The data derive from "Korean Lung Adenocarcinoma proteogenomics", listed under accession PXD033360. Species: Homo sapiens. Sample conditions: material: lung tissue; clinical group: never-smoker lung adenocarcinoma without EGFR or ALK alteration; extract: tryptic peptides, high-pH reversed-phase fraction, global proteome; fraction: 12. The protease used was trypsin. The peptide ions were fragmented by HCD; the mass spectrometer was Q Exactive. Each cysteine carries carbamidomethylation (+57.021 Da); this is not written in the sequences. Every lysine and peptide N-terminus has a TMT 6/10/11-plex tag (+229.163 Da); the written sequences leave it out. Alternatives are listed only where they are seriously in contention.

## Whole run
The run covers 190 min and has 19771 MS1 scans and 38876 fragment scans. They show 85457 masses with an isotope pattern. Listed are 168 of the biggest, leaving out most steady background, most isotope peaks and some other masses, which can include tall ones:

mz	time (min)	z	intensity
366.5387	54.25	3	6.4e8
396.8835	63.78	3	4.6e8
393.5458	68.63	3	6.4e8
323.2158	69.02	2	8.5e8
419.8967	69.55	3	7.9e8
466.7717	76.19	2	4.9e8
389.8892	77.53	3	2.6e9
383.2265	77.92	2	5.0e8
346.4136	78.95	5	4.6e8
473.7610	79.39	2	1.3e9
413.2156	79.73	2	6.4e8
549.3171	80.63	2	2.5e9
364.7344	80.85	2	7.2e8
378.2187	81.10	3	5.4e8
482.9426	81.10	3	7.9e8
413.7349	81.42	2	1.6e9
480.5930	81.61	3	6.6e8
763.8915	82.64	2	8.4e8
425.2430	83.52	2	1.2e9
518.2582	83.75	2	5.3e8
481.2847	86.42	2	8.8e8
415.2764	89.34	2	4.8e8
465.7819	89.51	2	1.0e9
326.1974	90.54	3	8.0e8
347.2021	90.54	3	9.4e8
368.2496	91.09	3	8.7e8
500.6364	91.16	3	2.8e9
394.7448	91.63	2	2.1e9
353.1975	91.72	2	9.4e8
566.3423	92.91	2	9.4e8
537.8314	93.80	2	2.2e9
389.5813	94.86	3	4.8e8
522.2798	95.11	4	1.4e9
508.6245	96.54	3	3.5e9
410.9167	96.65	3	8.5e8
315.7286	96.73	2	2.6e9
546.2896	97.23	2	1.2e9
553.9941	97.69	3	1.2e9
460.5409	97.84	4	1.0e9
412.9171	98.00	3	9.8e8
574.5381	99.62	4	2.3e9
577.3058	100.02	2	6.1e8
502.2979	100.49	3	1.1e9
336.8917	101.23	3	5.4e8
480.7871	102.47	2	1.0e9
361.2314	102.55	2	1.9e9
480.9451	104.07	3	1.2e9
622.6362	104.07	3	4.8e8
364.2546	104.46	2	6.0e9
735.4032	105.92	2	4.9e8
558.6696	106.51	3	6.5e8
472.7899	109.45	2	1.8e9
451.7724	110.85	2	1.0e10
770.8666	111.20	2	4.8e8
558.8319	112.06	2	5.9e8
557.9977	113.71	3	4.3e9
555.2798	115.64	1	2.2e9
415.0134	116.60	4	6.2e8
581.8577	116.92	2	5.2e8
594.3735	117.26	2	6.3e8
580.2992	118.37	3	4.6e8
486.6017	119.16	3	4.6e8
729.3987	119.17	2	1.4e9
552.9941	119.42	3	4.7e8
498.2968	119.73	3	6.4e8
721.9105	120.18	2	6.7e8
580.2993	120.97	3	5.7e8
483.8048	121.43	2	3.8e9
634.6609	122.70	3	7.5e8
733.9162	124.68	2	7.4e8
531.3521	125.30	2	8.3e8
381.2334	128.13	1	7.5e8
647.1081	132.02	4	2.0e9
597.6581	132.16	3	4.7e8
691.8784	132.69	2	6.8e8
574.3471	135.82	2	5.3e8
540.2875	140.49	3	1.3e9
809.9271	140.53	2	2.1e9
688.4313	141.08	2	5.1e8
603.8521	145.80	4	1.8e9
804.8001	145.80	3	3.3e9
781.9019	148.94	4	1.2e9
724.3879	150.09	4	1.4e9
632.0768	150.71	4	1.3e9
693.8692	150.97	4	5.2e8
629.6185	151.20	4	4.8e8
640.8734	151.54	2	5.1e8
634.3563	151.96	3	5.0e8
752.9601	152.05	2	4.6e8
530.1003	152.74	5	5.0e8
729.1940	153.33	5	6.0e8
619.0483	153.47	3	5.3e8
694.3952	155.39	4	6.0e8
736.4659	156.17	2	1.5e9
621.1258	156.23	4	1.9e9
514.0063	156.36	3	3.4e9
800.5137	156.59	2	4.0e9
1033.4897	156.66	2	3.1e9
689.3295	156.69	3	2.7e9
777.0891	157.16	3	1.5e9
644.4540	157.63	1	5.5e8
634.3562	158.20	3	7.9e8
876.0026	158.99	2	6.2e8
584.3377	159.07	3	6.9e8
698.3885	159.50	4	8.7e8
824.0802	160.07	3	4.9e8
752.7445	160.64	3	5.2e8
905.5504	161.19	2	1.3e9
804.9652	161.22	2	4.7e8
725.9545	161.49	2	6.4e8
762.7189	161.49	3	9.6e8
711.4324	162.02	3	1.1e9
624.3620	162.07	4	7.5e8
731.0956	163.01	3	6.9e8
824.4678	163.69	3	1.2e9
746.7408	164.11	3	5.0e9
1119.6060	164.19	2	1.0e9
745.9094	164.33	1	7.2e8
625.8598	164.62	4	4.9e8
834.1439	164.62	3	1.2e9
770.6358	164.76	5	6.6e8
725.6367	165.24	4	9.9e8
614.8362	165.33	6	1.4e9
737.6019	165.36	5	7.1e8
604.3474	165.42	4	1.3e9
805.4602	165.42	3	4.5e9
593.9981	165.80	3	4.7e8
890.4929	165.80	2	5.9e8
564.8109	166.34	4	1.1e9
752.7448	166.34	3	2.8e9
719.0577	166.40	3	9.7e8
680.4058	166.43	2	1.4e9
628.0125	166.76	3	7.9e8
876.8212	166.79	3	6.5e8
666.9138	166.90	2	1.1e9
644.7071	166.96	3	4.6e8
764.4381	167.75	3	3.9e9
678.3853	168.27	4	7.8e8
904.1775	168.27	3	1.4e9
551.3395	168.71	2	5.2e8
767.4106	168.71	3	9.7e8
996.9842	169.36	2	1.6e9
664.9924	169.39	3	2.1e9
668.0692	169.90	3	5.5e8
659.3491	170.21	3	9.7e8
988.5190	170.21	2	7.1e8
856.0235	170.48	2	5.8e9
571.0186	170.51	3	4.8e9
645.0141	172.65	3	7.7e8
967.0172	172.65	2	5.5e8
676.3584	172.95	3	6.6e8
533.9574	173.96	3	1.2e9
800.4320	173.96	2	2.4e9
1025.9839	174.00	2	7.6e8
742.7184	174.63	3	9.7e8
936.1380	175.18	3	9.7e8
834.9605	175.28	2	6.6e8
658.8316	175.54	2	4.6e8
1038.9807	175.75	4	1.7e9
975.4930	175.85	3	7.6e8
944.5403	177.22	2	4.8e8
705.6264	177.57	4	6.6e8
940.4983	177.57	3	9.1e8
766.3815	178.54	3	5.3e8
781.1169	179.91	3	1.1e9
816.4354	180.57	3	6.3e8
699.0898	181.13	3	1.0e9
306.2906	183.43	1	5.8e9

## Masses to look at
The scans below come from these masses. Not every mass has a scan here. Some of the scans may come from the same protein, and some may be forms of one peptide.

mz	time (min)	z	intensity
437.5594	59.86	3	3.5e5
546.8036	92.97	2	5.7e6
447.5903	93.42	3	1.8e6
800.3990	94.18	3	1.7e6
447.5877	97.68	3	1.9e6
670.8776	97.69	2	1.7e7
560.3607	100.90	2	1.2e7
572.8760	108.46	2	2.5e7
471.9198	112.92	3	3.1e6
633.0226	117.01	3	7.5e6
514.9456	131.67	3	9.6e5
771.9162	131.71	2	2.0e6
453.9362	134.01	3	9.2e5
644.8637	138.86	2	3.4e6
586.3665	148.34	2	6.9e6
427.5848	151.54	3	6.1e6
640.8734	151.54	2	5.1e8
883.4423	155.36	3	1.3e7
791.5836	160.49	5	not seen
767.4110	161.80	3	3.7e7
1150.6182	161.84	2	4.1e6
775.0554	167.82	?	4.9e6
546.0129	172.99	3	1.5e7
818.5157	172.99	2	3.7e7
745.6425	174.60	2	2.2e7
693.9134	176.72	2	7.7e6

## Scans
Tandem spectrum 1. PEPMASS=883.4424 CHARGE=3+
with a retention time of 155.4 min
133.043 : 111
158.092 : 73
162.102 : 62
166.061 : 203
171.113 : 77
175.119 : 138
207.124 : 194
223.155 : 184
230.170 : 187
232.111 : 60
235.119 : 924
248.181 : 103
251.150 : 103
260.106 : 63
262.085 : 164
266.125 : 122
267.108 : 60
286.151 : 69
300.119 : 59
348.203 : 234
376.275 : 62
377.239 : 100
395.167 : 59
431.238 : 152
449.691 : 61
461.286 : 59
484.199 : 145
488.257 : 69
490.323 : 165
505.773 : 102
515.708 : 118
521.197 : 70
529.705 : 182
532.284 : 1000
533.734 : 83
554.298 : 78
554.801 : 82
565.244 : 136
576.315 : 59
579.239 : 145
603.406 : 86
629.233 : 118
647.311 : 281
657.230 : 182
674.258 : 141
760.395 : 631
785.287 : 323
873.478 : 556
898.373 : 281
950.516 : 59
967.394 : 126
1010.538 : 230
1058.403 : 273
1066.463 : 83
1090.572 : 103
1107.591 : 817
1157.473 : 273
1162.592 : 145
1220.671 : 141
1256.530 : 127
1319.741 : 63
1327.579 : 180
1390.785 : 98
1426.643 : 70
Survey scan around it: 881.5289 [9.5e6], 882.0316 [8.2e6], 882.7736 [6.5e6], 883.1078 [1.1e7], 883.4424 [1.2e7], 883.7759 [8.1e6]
Best candidate: unknown

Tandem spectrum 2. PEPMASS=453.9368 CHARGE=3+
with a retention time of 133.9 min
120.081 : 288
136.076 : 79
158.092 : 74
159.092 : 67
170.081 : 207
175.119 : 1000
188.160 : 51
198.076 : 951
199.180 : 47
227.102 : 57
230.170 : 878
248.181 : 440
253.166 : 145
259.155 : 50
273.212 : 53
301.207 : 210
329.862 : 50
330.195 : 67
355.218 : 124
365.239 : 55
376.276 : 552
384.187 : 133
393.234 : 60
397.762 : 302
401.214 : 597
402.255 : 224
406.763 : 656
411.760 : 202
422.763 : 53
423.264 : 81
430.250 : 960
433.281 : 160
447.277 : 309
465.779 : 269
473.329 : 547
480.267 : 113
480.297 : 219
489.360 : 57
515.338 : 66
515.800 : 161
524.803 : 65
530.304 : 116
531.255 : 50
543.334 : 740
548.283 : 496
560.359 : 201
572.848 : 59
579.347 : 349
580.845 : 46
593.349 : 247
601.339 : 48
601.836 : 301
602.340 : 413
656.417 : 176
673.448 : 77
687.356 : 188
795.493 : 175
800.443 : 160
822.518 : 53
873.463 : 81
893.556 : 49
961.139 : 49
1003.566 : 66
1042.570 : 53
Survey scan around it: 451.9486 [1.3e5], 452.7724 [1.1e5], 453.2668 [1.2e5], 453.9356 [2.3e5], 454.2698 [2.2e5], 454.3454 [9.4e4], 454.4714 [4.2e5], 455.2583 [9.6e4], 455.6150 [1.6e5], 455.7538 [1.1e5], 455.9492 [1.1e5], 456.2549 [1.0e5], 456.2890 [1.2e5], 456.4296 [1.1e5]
Best candidate: AELLRFPER
Est. probability: 99%
Ion assignments: {"120.08": "imm. F", "158.09": "y1-NH3", "175.12": "y1", "227.10": "internal-PE", "230.17": "whole tag", "273.21": "a1", "301.21": "b1", "384.19": "y3-NH3", "397.76": "b5-H2O++", "401.21": "y3", "402.26": "a2", "406.76": "b5++", "430.25": "b2", "465.78": "y7++", "480.30": "b6++", "515.34": "a3", "530.30": "y8++", "531.26": "y4-NH3", "543.33": "b3", "548.28": "y4", "593.35": "b8++", "656.42": "b4", "687.36": "y5-NH3", "795.49": "b5-NH3", "800.44": "y6-NH3", "1042.57": "y8-NH3"}

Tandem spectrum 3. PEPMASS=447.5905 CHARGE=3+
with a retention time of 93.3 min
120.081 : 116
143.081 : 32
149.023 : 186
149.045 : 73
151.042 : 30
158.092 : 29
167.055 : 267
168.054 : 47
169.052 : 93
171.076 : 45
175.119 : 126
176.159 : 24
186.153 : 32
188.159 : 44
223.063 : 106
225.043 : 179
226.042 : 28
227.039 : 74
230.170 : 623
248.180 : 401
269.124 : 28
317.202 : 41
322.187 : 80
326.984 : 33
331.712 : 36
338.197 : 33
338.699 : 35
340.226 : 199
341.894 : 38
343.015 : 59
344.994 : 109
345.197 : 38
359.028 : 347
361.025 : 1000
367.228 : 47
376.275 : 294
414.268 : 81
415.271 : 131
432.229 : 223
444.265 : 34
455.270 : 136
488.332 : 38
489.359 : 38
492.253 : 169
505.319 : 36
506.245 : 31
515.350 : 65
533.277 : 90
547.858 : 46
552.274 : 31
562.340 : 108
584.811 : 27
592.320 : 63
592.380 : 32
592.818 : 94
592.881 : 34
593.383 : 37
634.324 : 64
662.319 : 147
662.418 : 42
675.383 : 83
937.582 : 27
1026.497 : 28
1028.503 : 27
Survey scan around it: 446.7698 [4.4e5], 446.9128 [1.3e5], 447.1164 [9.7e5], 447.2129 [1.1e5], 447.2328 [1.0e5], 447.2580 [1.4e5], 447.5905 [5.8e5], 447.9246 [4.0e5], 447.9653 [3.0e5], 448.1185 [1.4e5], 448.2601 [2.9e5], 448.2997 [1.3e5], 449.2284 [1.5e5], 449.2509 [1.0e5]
Best candidate: SDTEFRK
Est. probability: 90%
Ion assignments: {"120.08": "imm. F", "230.17": "whole tag", "317.20": "b1", "331.71": "y3-NH3++", "340.23": "y3++", "376.28": "y1", "432.23": "b2", "455.27": "y5++", "515.35": "y2-NH3", "533.28": "b3", "634.32": "a4", "662.32": "b4", "662.42": "y3-NH3"}

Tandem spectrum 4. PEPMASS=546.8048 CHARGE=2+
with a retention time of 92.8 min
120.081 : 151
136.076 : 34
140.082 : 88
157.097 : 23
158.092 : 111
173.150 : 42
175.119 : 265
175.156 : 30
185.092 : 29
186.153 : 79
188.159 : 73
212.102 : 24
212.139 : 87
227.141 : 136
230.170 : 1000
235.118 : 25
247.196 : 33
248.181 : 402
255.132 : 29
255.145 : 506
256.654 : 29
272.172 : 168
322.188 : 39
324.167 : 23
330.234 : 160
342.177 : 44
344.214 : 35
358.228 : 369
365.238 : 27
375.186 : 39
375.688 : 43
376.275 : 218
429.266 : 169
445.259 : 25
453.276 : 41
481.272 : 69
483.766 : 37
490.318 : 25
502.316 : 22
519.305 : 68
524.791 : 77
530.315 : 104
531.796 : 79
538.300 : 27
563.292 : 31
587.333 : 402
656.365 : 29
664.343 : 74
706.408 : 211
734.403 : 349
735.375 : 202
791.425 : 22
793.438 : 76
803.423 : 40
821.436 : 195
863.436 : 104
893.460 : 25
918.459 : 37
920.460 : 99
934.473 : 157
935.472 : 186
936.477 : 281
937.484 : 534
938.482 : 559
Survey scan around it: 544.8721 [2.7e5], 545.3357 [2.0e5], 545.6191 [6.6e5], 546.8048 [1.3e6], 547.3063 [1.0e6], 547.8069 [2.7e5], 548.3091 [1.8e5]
Best candidate: QATGFSPR
Est. probability: 99%
Ion assignments: {"120.08": "imm. F", "158.09": "y1-NH3", "175.12": "y1", "230.17": "whole tag", "255.15": "y2-NH3", "272.17": "y2", "330.23": "a1", "342.18": "y3-NH3", "358.23": "b1", "429.27": "b2", "502.32": "a3", "530.32": "b3", "563.29": "y5", "587.33": "b4", "664.34": "y6", "706.41": "a5", "734.40": "b5", "735.38": "y7", "793.44": "a6", "803.42": "b6-H2O", "821.44": "b6"}

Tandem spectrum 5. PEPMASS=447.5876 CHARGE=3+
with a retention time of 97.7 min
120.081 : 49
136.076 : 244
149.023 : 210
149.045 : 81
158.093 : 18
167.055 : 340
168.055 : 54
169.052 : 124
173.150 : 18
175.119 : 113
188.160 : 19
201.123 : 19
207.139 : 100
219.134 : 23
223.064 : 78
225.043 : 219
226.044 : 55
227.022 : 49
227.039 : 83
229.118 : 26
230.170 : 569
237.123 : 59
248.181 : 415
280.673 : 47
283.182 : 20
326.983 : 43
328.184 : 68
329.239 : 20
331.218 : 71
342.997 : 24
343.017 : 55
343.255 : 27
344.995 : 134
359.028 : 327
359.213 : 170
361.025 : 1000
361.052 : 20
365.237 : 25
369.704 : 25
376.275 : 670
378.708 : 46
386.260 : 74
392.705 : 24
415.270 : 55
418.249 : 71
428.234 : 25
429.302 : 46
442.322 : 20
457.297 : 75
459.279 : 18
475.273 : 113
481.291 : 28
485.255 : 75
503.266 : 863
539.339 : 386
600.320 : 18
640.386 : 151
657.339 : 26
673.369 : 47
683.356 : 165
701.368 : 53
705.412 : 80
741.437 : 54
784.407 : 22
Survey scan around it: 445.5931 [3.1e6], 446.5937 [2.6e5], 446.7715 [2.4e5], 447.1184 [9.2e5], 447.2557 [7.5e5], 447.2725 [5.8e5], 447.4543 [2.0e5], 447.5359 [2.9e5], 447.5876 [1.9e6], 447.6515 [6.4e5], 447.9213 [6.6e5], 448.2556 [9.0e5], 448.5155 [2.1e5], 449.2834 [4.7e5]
Best candidate: ESGPTTYK
Est. probability: 99%
Ion assignments: {"136.08": "imm. Y", "230.17": "whole tag", "328.18": "y7+++", "331.22": "a1", "359.21": "b1", "376.28": "y1", "418.25": "a2", "428.23": "b2-H2O", "475.27": "a3", "485.26": "b3-H2O", "503.27": "b3", "539.34": "y2", "600.32": "b4", "640.39": "y3", "673.37": "a5", "683.36": "b5-H2O", "701.37": "b5", "741.44": "y4", "784.41": "b6-H2O"}

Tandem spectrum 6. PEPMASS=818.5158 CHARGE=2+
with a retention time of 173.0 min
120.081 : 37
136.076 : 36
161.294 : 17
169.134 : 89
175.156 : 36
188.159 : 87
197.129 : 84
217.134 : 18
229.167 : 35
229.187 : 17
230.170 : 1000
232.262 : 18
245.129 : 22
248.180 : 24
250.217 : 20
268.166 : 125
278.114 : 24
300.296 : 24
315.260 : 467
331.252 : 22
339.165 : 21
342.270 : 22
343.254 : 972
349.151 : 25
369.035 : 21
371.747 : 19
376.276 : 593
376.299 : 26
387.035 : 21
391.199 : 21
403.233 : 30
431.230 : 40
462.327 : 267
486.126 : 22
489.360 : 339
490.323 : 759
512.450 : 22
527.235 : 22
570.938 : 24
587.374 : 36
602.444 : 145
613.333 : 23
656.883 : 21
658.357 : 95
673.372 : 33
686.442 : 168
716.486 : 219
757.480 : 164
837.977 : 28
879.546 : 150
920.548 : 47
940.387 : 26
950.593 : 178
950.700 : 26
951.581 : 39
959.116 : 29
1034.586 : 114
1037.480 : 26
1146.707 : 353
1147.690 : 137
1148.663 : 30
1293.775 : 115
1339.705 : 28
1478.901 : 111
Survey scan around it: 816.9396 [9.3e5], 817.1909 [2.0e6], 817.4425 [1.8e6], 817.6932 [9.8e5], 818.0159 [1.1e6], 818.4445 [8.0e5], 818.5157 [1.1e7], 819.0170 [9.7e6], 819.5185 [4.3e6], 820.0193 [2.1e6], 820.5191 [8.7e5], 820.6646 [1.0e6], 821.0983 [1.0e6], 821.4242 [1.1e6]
Best candidate: LFPVAYNLIK
Est. probability: 99%
Ion assignments: {"120.08": "imm. F", "136.08": "imm. Y", "169.13": "internal-PV-CO", "197.13": "internal-PV", "217.13": "internal-FP-CO", "230.17": "whole tag", "245.13": "internal-FP", "268.17": "internal-PVA", "278.11": "internal-YN", "315.26": "a1", "343.25": "b1", "349.15": "internal-AYN", "376.28": "y1", "391.20": "internal-YNL", "431.23": "internal-PVAY", "462.33": "a2", "489.36": "y2", "490.32": "b2", "587.37": "b3", "602.44": "y3", "658.36": "internal-PVAYNL", "686.44": "b4", "716.49": "y4", "757.48": "b5", "879.55": "y5", "920.55": "b6", "950.59": "y6", "1034.59": "b7", "1146.71": "y8", "1293.78": "y9"}

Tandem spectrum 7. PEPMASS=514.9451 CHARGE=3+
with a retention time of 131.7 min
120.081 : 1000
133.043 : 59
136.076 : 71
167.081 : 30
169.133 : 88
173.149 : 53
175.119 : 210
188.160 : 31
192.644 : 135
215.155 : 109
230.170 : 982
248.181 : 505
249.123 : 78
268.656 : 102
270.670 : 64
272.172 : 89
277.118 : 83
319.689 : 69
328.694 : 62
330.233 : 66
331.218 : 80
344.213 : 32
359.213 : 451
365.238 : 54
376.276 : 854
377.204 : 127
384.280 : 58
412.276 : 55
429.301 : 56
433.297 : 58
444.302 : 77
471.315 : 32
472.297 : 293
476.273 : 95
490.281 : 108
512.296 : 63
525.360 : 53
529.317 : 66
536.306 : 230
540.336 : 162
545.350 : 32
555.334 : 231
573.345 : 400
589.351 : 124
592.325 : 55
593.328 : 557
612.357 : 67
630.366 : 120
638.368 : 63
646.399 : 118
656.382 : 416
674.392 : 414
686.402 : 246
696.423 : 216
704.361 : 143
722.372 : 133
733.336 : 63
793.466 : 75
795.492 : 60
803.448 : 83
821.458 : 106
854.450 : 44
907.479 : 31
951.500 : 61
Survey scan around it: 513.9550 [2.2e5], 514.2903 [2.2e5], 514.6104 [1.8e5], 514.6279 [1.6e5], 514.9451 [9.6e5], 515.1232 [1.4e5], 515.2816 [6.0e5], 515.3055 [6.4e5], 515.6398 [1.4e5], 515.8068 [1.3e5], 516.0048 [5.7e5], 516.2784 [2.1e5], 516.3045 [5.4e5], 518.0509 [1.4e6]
Best candidate: EITTFEGCK
Est. probability: 99%
Ion assignments: {"120.08": "imm. F", "133.04": "imm. C(cam)", "230.17": "whole tag", "249.12": "internal-TF", "268.66": "y2++", "277.12": "internal-FE", "331.22": "a1", "359.21": "b1", "376.28": "y1", "444.30": "a2", "472.30": "b2", "536.31": "y2", "545.35": "a3", "555.33": "b3-H2O", "573.35": "b3", "593.33": "y3", "646.40": "a4", "656.38": "b4-H2O", "674.39": "b4", "704.36": "y4-H2O", "722.37": "y4", "793.47": "a5", "803.45": "b5-H2O", "821.46": "b5"}

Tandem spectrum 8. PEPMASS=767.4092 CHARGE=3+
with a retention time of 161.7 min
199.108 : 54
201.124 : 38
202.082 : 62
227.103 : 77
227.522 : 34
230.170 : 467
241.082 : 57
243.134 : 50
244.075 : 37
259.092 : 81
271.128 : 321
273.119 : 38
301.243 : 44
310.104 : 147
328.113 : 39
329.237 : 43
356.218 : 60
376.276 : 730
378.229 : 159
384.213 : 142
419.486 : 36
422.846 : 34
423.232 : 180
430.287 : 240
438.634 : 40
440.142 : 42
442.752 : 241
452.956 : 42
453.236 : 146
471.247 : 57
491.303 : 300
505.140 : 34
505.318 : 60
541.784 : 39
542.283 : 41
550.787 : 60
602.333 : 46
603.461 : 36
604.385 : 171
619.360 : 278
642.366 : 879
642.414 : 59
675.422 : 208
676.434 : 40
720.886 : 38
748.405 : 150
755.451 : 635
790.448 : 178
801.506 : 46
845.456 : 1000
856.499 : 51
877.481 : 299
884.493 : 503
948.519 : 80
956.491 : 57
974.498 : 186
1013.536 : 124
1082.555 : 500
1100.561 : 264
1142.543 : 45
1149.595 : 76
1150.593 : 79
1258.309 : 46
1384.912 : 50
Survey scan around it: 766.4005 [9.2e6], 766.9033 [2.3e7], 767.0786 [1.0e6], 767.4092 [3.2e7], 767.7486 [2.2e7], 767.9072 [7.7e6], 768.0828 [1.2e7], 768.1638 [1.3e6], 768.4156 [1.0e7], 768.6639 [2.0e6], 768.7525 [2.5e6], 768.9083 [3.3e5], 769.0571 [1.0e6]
Best candidate: VTPDIEESLLEPENEK
Est. probability: 90%
Ion assignments: {"199.11": "internal-TP", "201.12": "internal-SL", "227.10": "internal-EP", "230.17": "whole tag", "241.08": "internal-EE-H2O", "243.13": "internal-IE", "259.09": "internal-EE", "301.24": "a1", "329.24": "b1", "356.22": "internal-LLE", "376.28": "y1", "423.23": "y5++", "430.29": "b2", "505.32": "y2", "602.33": "y3-NH3", "619.36": "y3", "642.37": "b4", "748.41": "y4", "755.45": "b5", "845.46": "y5", "856.50": "a6", "884.49": "b6", "956.49": "y6-H2O", "974.50": "y6", "1013.54": "b7", "1082.56": "b8-H2O", "1100.56": "b8"}

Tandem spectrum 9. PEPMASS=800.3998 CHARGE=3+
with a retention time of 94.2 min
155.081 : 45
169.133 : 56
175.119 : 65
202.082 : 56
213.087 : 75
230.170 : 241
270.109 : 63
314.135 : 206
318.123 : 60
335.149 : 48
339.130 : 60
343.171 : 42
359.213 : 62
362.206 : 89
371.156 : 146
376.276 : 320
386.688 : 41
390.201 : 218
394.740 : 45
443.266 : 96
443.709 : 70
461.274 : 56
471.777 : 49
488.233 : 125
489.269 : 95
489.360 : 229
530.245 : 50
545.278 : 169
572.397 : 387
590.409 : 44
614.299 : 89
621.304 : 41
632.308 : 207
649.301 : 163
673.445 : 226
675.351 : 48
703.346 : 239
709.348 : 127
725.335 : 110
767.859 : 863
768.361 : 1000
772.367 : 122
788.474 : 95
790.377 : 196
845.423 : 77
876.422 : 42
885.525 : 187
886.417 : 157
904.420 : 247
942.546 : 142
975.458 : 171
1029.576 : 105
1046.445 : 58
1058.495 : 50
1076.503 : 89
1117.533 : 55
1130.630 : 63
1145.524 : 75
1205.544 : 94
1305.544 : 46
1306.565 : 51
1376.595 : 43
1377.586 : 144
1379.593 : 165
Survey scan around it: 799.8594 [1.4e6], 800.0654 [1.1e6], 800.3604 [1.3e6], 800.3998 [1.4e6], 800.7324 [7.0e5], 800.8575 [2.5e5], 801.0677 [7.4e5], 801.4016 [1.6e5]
Best candidate: EGESASNATETSGPDM[+15.9949]TIK
Est. probability: 80%
Close rivals: EGESASNATETSGP[+15.9949]DMTIK (10%)
Ion assignments for the leading candidate: {"230.17": "whole tag", "270.11": "internal-GPD", "359.21": "b1", "376.28": "y1", "489.36": "y2", "545.28": "b3", "572.40": "y3-H2O", "590.41": "y3", "614.30": "b4-H2O", "632.31": "b4", "673.45": "y4-CH4SO", "675.35": "a5", "703.35": "b5", "772.37": "b6-H2O", "788.47": "y5-CH4SO", "790.38": "b6", "876.42": "a7", "885.53": "y6-CH4SO", "886.42": "b7-H2O", "904.42": "b7", "942.55": "y7-CH4SO", "975.46": "b8", "1029.58": "y8-CH4SO", "1058.50": "b9-H2O", "1076.50": "b9", "1130.63": "y9-CH4SO", "1205.54": "b10", "1376.60": "b12-NH3"}

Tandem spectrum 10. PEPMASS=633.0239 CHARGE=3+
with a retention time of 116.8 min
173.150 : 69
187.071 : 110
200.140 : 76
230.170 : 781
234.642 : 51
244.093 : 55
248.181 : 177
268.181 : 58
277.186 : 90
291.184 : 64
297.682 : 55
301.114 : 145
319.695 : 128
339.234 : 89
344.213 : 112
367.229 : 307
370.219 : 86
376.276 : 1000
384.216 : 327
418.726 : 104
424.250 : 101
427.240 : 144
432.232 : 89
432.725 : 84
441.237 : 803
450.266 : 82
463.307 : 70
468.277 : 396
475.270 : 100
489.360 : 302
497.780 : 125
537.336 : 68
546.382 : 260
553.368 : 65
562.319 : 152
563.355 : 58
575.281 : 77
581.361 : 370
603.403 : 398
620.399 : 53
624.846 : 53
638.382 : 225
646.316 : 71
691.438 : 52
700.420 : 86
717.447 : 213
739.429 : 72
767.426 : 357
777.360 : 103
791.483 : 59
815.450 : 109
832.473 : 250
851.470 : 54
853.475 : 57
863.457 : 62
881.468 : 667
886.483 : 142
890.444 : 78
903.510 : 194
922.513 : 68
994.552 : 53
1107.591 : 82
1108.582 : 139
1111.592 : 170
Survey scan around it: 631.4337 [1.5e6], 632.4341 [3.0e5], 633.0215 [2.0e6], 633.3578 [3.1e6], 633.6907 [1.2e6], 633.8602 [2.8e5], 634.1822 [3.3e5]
Best candidate: HTLGENIADNGGLK
Est. probability: 99%
Ion assignments: {"187.07": "internal-GE", "230.17": "whole tag", "234.64": "b2++", "244.09": "internal-EN", "291.18": "b3++", "301.11": "internal-GEN", "319.70": "b4++", "339.23": "a1", "367.23": "b1", "376.28": "y1", "384.22": "b5++", "432.23": "b6-H2O++", "432.73": "b6-NH3++", "441.24": "b6++", "450.27": "b2-H2O", "468.28": "b2", "489.36": "y2", "497.78": "b7++", "546.38": "y3", "553.37": "a3", "563.36": "b3-H2O", "581.36": "b3", "603.40": "y4", "638.38": "b4", "700.42": "y5-NH3", "717.45": "y5", "739.43": "a5", "767.43": "b5", "815.45": "y6-NH3", "832.47": "y6", "853.48": "a6", "863.46": "b6-H2O", "881.47": "b6", "886.48": "y7-NH3", "903.51": "y7", "994.55": "b7"}

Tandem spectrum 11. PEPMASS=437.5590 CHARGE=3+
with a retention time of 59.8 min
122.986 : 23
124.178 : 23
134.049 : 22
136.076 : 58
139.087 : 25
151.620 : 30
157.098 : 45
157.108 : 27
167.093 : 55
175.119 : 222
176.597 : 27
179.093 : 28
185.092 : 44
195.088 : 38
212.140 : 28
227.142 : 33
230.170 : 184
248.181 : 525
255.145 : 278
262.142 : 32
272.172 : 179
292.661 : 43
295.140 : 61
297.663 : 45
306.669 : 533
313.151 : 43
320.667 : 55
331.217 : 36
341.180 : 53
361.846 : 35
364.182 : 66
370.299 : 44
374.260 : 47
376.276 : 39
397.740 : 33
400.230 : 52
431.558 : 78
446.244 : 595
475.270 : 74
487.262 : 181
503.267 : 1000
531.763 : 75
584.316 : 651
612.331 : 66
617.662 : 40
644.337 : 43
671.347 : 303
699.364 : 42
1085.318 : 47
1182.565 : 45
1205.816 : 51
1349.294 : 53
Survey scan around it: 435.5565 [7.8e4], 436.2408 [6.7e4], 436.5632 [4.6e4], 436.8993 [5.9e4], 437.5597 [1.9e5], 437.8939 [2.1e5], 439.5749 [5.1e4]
Best candidate: TN[+0.9840]GHSPSQPR
Est. probability: 99%
Ion assignments: {"157.10": "internal-SP-CO", "157.11": "y1-H2O", "167.09": "internal-GH-CO", "175.12": "y1", "185.09": "internal-SP", "195.09": "internal-GH", "230.17": "whole tag", "255.15": "y2-NH3", "272.17": "y2", "292.66": "y5++", "295.14": "internal-PSQ-H2O", "313.15": "internal-PSQ", "320.67": "b4++", "331.22": "b1", "364.18": "b5++", "400.23": "y3", "431.56": "precursor-H2O+++", "446.24": "b2", "475.27": "a3", "487.26": "y4", "503.27": "b3", "584.32": "y5", "671.35": "y6"}

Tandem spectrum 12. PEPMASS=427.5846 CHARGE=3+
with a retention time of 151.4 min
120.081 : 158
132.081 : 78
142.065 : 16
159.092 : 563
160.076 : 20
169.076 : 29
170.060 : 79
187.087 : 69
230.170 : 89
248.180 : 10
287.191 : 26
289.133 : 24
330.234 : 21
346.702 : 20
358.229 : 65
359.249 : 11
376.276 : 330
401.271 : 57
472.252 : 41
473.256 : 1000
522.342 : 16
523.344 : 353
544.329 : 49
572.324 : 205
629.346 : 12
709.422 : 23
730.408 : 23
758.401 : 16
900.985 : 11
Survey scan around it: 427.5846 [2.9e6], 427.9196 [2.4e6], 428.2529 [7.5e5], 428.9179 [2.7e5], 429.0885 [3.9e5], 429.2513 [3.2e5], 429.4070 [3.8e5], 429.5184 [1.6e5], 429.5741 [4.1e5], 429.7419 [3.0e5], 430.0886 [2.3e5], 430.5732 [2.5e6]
Best candidate: GADVWFK
Est. probability: 99%
Ion assignments: {"120.08": "imm. F", "159.09": "imm. W", "230.17": "whole tag", "287.19": "b1", "330.23": "a2", "346.70": "y3-NH3++", "358.23": "b2", "359.25": "y1-NH3", "376.28": "y1", "473.26": "b3", "523.34": "y2", "544.33": "a4", "572.32": "b4", "709.42": "y3", "730.41": "a5", "758.40": "b5"}

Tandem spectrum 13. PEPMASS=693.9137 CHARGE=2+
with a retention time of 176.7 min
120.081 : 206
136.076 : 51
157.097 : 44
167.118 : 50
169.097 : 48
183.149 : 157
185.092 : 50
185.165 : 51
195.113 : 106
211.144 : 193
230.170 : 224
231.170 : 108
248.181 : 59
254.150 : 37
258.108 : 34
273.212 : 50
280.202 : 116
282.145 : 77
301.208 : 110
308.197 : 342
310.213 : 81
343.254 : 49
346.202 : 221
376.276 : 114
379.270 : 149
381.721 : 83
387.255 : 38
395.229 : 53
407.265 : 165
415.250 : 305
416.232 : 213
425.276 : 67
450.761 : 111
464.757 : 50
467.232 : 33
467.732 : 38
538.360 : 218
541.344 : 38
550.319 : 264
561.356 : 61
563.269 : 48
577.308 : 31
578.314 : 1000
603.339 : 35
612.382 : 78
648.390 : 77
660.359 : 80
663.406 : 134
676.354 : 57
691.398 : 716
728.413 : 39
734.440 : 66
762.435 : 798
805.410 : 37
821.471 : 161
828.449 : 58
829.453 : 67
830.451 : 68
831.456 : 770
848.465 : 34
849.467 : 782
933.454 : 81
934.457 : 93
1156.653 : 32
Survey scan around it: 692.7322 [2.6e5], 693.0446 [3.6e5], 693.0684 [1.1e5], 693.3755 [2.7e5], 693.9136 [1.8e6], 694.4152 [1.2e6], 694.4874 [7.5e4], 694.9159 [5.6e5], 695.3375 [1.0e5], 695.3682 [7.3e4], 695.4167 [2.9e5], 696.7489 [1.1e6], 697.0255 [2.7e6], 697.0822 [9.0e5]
Best candidate: ANYLASPPLVI
Est. probability: 99%
Ion assignments: {"136.08": "imm. Y", "157.10": "internal-SP-CO", "167.12": "internal-PP-CO", "183.15": "internal-PL-CO", "185.09": "internal-SP", "195.11": "internal-PP", "211.14": "internal-PL", "230.17": "whole tag", "231.17": "y2", "273.21": "a1", "282.15": "internal-SPP", "301.21": "b1", "308.20": "internal-PPL", "310.21": "internal-PLV", "387.26": "a2", "395.23": "internal-SPPL", "407.27": "internal-PPLV", "415.25": "b2", "538.36": "y5", "550.32": "a3", "578.31": "b3", "663.41": "a4", "691.40": "b4", "734.44": "a5", "762.44": "b5", "821.47": "a6", "831.46": "b6-H2O", "849.47": "b6", "1156.65": "b9"}

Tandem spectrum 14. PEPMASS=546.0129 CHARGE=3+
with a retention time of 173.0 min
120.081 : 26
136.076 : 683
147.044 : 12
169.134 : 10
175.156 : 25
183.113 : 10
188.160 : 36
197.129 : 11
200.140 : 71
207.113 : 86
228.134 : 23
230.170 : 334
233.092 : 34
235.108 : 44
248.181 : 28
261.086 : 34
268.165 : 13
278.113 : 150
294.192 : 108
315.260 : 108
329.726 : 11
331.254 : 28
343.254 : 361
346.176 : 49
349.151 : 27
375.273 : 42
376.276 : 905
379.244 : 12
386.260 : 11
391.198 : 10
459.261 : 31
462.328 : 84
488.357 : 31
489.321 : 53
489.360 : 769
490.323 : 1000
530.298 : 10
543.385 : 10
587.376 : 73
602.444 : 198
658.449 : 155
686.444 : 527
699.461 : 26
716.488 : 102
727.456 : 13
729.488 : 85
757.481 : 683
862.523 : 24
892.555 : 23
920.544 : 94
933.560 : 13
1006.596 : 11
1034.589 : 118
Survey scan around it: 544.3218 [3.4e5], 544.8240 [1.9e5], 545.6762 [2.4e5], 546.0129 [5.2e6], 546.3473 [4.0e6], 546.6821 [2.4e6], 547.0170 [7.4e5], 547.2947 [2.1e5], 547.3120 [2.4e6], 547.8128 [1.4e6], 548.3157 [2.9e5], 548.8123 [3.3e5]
The same neutral mass as scan 6, in a different charge state and at about the same time. Recurring here: scan 6's b4, b5, b6, b7, y1, y2, y3 and y4.
Best candidate: LFPVAYNLIK
Est. probability: 99%
Ion assignments: {"120.08": "imm. F", "136.08": "imm. Y", "169.13": "internal-PV-CO", "197.13": "internal-PV", "200.14": "internal-NL-CO", "207.11": "internal-AY-CO", "228.13": "internal-NL", "230.17": "whole tag", "235.11": "internal-AY", "268.17": "internal-PVA", "278.11": "internal-YN", "315.26": "a1", "343.25": "b1", "349.15": "internal-AYN", "376.28": "y1", "391.20": "internal-YNL", "462.33": "a2", "489.36": "y2", "490.32": "b2", "587.38": "b3", "602.44": "y3", "658.45": "a4", "686.44": "b4", "699.46": "y4-NH3", "716.49": "y4", "729.49": "a5", "757.48": "b5", "862.52": "y5-NH3", "892.56": "a6", "920.54": "b6", "933.56": "y6-NH3", "1006.60": "a7", "1034.59": "b7"}

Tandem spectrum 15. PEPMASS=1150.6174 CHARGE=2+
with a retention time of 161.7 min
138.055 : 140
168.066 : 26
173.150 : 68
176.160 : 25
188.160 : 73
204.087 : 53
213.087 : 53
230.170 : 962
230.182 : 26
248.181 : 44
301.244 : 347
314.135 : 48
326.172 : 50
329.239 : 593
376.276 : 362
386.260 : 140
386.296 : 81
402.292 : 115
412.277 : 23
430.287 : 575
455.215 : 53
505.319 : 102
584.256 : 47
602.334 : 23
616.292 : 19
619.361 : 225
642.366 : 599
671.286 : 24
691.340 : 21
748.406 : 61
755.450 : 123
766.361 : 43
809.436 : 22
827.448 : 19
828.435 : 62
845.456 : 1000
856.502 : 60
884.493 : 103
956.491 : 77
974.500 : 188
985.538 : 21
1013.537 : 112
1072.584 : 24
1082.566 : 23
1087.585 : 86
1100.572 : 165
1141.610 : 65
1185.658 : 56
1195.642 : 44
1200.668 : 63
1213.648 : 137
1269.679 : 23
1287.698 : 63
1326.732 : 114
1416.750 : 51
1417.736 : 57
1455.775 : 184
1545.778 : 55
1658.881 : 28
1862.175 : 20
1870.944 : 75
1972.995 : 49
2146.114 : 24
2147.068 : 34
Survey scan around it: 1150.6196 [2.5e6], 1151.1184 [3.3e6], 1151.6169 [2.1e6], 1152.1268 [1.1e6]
Same neutral mass as scan 8, at another charge and at about the same time. Recurring here: that scan's b7, b8, y1, y2, y3, y4, y5 and y6.
Best candidate: VTPDIEESLLEPENEK
Est. probability: 99%
Ion assignments: {"213.09": "internal-PD", "230.17": "whole tag", "301.24": "a1", "314.14": "internal-TPD", "326.17": "internal-PDI", "329.24": "b1", "376.28": "y1", "402.29": "a2", "412.28": "b2-H2O", "430.29": "b2", "455.22": "internal-PDIE", "505.32": "y2", "584.26": "internal-PDIEE", "602.33": "y3-NH3", "619.36": "y3", "642.37": "b4", "671.29": "internal-PDIEES", "748.41": "y4", "755.45": "b5", "827.45": "y5-H2O", "828.44": "y5-NH3", "845.46": "y5", "856.50": "a6", "884.49": "b6", "956.49": "y6-H2O", "974.50": "y6", "985.54": "a7", "1013.54": "b7", "1082.57": "b8-H2O", "1087.59": "y7", "1100.57": "b8", "1141.61": "precursor-H2O++", "1185.66": "a9", "1195.64": "b9-H2O", "1200.67": "y8", "1213.65": "b9", "1269.68": "y9-H2O", "1287.70": "y9", "1326.73": "b10", "1416.75": "y10", "1455.78": "b11", "1545.78": "y11", "1658.88": "y12", "1870.94": "y14"}

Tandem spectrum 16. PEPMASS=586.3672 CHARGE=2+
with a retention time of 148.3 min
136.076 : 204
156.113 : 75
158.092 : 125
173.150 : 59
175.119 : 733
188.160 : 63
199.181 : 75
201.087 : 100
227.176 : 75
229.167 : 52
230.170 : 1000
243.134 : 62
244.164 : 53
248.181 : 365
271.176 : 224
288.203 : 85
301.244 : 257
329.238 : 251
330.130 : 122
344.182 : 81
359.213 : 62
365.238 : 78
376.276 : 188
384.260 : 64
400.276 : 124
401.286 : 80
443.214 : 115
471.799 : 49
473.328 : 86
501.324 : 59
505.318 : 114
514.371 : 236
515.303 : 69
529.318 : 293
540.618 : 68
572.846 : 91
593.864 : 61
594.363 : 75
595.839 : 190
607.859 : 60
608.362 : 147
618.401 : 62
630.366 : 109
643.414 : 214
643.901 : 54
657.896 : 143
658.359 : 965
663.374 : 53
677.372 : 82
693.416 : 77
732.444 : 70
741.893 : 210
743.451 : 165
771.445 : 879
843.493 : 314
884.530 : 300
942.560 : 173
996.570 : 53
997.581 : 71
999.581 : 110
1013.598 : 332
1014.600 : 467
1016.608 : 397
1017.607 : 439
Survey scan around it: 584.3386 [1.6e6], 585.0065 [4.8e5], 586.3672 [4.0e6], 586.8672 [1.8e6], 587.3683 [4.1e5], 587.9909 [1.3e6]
Best candidate: VAEELILR
Est. probability: 99%
Ion assignments: {"158.09": "y1-NH3", "175.12": "y1", "199.18": "internal-LI-CO", "201.09": "internal-AE", "227.18": "internal-LI", "230.17": "whole tag", "243.13": "internal-EL", "271.18": "y2-NH3", "288.20": "y2", "301.24": "a1", "329.24": "b1", "330.13": "internal-AEE", "384.26": "y3-NH3", "400.28": "b2", "401.29": "y3", "443.21": "internal-AEEL", "501.32": "a3", "514.37": "y4", "529.32": "b3", "630.37": "a4", "643.41": "y5", "658.36": "b4", "743.45": "a5", "771.45": "b5", "843.49": "y7", "884.53": "b6"}

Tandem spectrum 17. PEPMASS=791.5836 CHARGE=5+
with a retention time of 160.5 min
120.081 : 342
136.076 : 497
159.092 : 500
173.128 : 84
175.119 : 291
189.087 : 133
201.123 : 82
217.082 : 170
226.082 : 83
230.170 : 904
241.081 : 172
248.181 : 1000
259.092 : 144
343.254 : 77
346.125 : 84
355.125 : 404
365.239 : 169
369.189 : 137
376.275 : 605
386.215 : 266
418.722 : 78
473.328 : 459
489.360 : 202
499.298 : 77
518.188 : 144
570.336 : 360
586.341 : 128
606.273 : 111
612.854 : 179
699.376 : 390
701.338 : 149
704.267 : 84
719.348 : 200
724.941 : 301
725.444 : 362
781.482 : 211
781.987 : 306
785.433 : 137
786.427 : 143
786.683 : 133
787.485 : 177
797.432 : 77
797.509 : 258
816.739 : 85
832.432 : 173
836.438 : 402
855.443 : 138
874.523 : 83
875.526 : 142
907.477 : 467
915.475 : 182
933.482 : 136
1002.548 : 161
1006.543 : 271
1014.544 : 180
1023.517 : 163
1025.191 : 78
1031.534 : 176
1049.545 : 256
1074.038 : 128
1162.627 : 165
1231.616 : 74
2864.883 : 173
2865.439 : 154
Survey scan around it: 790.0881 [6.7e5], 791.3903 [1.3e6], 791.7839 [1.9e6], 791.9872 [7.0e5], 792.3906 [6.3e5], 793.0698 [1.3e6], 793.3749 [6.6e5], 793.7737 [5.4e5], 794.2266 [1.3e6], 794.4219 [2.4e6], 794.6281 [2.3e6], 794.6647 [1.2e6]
Best candidate: YFAHSILTVSEEEWN[+0.9840]TGETYTCVVAHEALPNR
Est. probability: 55%
Close rivals: YFAHSILTVSEEEWNTGETYTCVVAHEALPNR via the M+1 peak (35%)
Ion assignments for the leading candidate: {"120.08": "imm. F", "136.08": "imm. Y", "159.09": "imm. W", "175.12": "y1", "230.17": "whole tag", "346.13": "internal-SEE", "365.24": "a1", "369.19": "y3-NH3", "386.22": "y3", "418.72": "y7++", "499.30": "y4", "570.34": "y5", "699.38": "y6", "836.44": "y7", "907.48": "y8", "1006.54": "y9"}

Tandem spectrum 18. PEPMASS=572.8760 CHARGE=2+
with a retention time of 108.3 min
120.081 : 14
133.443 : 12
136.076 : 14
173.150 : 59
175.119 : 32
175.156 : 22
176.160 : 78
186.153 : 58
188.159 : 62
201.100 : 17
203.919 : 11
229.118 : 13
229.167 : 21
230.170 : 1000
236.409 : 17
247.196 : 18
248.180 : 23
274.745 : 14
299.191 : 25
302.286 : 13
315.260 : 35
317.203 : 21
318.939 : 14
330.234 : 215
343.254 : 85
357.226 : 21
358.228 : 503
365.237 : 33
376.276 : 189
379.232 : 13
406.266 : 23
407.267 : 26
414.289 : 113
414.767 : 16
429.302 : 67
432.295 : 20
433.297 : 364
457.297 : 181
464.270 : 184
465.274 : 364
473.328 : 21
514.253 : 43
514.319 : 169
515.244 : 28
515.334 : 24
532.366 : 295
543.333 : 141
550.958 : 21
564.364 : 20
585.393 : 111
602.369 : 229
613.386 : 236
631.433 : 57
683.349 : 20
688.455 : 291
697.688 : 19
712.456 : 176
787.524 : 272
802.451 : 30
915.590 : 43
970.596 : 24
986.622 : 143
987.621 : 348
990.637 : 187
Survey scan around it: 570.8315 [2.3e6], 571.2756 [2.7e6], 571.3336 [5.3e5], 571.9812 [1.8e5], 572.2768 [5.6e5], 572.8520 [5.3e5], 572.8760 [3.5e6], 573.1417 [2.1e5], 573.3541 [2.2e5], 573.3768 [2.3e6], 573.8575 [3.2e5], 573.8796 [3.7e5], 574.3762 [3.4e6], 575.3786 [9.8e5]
Best candidate: QVGVVGK
Est. probability: 99%
Ion assignments: {"230.17": "whole tag", "330.23": "a1", "358.23": "b1", "376.28": "y1", "429.30": "a2", "433.30": "y2", "457.30": "b2", "514.32": "b3", "515.33": "y3-NH3", "532.37": "y3", "564.36": "precursor-NH3++", "585.39": "a4", "613.39": "b4", "631.43": "y4", "688.46": "y5", "712.46": "b5", "787.52": "y6"}

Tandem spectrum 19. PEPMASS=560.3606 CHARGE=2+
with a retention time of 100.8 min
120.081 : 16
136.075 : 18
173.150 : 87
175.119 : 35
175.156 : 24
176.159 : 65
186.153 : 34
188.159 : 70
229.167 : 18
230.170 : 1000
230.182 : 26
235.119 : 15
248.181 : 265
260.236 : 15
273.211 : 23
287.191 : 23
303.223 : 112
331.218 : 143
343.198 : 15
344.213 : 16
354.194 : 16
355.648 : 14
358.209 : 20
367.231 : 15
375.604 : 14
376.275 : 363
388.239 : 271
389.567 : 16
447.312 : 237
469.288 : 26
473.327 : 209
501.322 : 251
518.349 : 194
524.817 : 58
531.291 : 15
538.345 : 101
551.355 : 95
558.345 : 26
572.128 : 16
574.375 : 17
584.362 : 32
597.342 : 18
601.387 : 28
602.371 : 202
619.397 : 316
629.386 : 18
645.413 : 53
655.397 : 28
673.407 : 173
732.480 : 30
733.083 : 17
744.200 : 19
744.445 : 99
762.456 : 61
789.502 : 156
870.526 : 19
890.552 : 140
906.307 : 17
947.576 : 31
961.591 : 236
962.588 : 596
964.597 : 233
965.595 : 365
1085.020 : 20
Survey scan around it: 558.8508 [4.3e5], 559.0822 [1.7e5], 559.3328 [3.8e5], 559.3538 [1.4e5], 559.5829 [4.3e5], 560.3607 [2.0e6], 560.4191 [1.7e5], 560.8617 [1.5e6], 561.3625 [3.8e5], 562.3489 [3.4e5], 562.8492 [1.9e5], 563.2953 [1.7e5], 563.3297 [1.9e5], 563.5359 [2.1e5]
Best candidate: TGITAAK
Est. probability: 99%
Ion assignments: {"230.17": "whole tag", "303.22": "a1", "331.22": "b1", "343.20": "internal-GITA", "376.28": "y1", "388.24": "b2", "447.31": "y2", "473.33": "a3", "501.32": "b3", "518.35": "y3", "551.36": "precursor-H2O++", "574.38": "a4", "584.36": "b4-H2O", "601.39": "y4-H2O", "602.37": "b4", "619.40": "y4", "645.41": "a5", "655.40": "b5-H2O", "673.41": "b5", "732.48": "y5", "744.45": "b6", "789.50": "y6"}

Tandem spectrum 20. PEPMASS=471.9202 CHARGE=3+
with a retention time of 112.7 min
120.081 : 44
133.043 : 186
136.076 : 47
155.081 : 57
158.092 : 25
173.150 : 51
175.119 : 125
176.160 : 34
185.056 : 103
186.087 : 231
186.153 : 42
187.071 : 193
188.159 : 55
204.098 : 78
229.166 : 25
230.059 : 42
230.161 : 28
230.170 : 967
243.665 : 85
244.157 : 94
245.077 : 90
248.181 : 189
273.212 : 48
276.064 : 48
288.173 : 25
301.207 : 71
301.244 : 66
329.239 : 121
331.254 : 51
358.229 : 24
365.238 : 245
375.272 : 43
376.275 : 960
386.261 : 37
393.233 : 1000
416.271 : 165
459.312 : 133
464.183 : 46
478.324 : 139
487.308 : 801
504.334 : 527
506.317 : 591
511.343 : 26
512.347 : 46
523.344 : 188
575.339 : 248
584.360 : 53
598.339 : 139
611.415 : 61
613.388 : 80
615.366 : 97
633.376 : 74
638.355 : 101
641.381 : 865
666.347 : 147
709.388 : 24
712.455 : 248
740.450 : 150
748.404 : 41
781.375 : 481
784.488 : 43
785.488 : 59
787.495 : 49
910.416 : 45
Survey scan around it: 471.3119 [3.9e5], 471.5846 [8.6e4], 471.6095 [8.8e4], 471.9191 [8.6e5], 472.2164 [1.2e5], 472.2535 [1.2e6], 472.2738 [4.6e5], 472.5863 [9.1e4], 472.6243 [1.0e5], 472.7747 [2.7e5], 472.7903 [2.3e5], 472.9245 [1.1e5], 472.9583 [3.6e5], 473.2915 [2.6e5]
Best candidate: YLCDEQK
Est. probability: 99%
Ion assignments: {"133.04": "imm. C(cam)", "136.08": "imm. Y", "230.17": "whole tag", "244.16": "y2-NH3++", "245.08": "internal-DE", "276.06": "internal-CD", "365.24": "a1", "376.28": "y1", "393.23": "b1", "478.32": "a2", "487.31": "y2-NH3", "504.33": "y2", "506.32": "b2", "615.37": "y3-H2O", "633.38": "y3", "638.36": "a3", "666.35": "b3", "748.40": "y4", "781.38": "b4", "910.42": "b5"}

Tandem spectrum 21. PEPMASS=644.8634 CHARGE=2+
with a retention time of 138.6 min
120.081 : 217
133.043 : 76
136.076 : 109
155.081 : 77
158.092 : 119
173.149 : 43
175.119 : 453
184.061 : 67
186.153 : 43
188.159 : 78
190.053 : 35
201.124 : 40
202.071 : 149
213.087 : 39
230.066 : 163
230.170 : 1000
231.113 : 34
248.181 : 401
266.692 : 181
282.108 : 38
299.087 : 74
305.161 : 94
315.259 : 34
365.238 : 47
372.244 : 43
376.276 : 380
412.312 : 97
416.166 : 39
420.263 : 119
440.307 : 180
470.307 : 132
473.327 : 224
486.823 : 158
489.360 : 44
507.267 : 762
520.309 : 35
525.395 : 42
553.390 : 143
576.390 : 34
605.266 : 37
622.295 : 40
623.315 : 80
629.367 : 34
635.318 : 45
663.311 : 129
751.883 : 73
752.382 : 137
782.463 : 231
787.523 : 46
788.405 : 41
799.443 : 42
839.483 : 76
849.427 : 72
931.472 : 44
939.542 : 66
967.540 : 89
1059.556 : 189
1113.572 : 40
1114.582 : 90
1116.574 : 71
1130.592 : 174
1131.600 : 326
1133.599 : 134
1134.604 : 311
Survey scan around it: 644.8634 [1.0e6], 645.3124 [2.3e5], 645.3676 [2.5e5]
Best candidate: PLLNDGQFR
Est. probability: 99%
Ion assignments: {"120.08": "imm. F", "158.09": "y1-NH3", "175.12": "y1", "230.17": "whole tag", "305.16": "y2-NH3", "412.31": "a2", "440.31": "b2", "507.27": "y4", "525.40": "a3", "553.39": "b3", "605.27": "y5-NH3", "622.30": "y5", "782.46": "b5", "839.48": "b6", "849.43": "y7", "939.54": "a7", "967.54": "b7"}

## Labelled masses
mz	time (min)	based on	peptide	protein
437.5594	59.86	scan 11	TN[+0.9840]GHSPSQPR	PALM2AKAP2
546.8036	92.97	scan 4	QATGFSPR	IGHM (or a close relative)
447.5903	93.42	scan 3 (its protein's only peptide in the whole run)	SDTEFRK	HAUS6 (rests on one peptide)
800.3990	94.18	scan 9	EGESASNATETSGPDM[+15.9949]TIK (site uncertain)	PALM2AKAP2
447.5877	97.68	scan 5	ESGPTTYK	IGHM (or a close relative)
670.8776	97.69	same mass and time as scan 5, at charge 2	ESGPTTYK	IGHM (or a close relative)
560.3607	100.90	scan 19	TGITAAK	CPT2
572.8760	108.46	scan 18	QVGVVGK	ACO1
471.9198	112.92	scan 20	YLCDEQK	EIF4G1
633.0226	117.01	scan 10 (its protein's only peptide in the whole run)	HTLGENIADNGGLK	ECE1 (rests on one peptide)
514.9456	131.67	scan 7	EITTFEGCK	RBM28
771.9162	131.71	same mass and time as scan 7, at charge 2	EITTFEGCK	RBM28
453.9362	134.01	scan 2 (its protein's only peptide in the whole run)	AELLRFPER	DTYMK (rests on one peptide)
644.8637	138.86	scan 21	PLLNDGQFR	CPT2
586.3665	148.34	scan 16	VAEELILR	SYNPO2
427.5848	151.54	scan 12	GADVWFK	S100A8
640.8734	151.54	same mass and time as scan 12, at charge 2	GADVWFK	S100A8
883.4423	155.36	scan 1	no label	-
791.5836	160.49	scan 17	YFAHSILTVSEEEWN[+0.9840]TGETYTCVVAHEALPNR (uncertain)	IGHM
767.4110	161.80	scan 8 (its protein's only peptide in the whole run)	VTPDIEESLLEPENEK	SAFB2 (rests on one peptide)
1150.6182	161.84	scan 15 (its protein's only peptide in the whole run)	VTPDIEESLLEPENEK	SAFB2 (rests on one peptide)
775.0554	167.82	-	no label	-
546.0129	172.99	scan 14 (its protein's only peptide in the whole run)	LFPVAYNLIK	SEC14L2 (rests on one peptide)
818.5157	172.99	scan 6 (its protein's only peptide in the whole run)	LFPVAYNLIK	SEC14L2 (rests on one peptide)
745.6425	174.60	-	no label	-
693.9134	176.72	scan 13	ANYLASPPLVI	ACO1

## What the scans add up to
- Scans 4, 5 and 17: 3 peptides of Immunoglobulin heavy constant mu (IGHM, P01871). These scans cover residues 135-142, 170-177 and 392-423 of its 474 residues. 2 of the peptides could also come from a close relative.
- Scans 9 and 11: 2 peptides of PALM2-AKAP2 fusion protein (PALM2AKAP2, Q9Y2D5). These scans cover residues 176-194 and 362-371 of its 1103 residues.
- Scans 13 and 18: 2 peptides of Cytoplasmic aconitate hydratase (ACO1, P21399). These scans cover residues 270-276 and 548-558 of its 889 residues.
- Scans 19 and 21: 2 peptides of Carnitine O-palmitoyltransferase 2, mitochondrial (CPT2, P23786). These scans cover residues 70-78 and 425-431 of its 658 residues.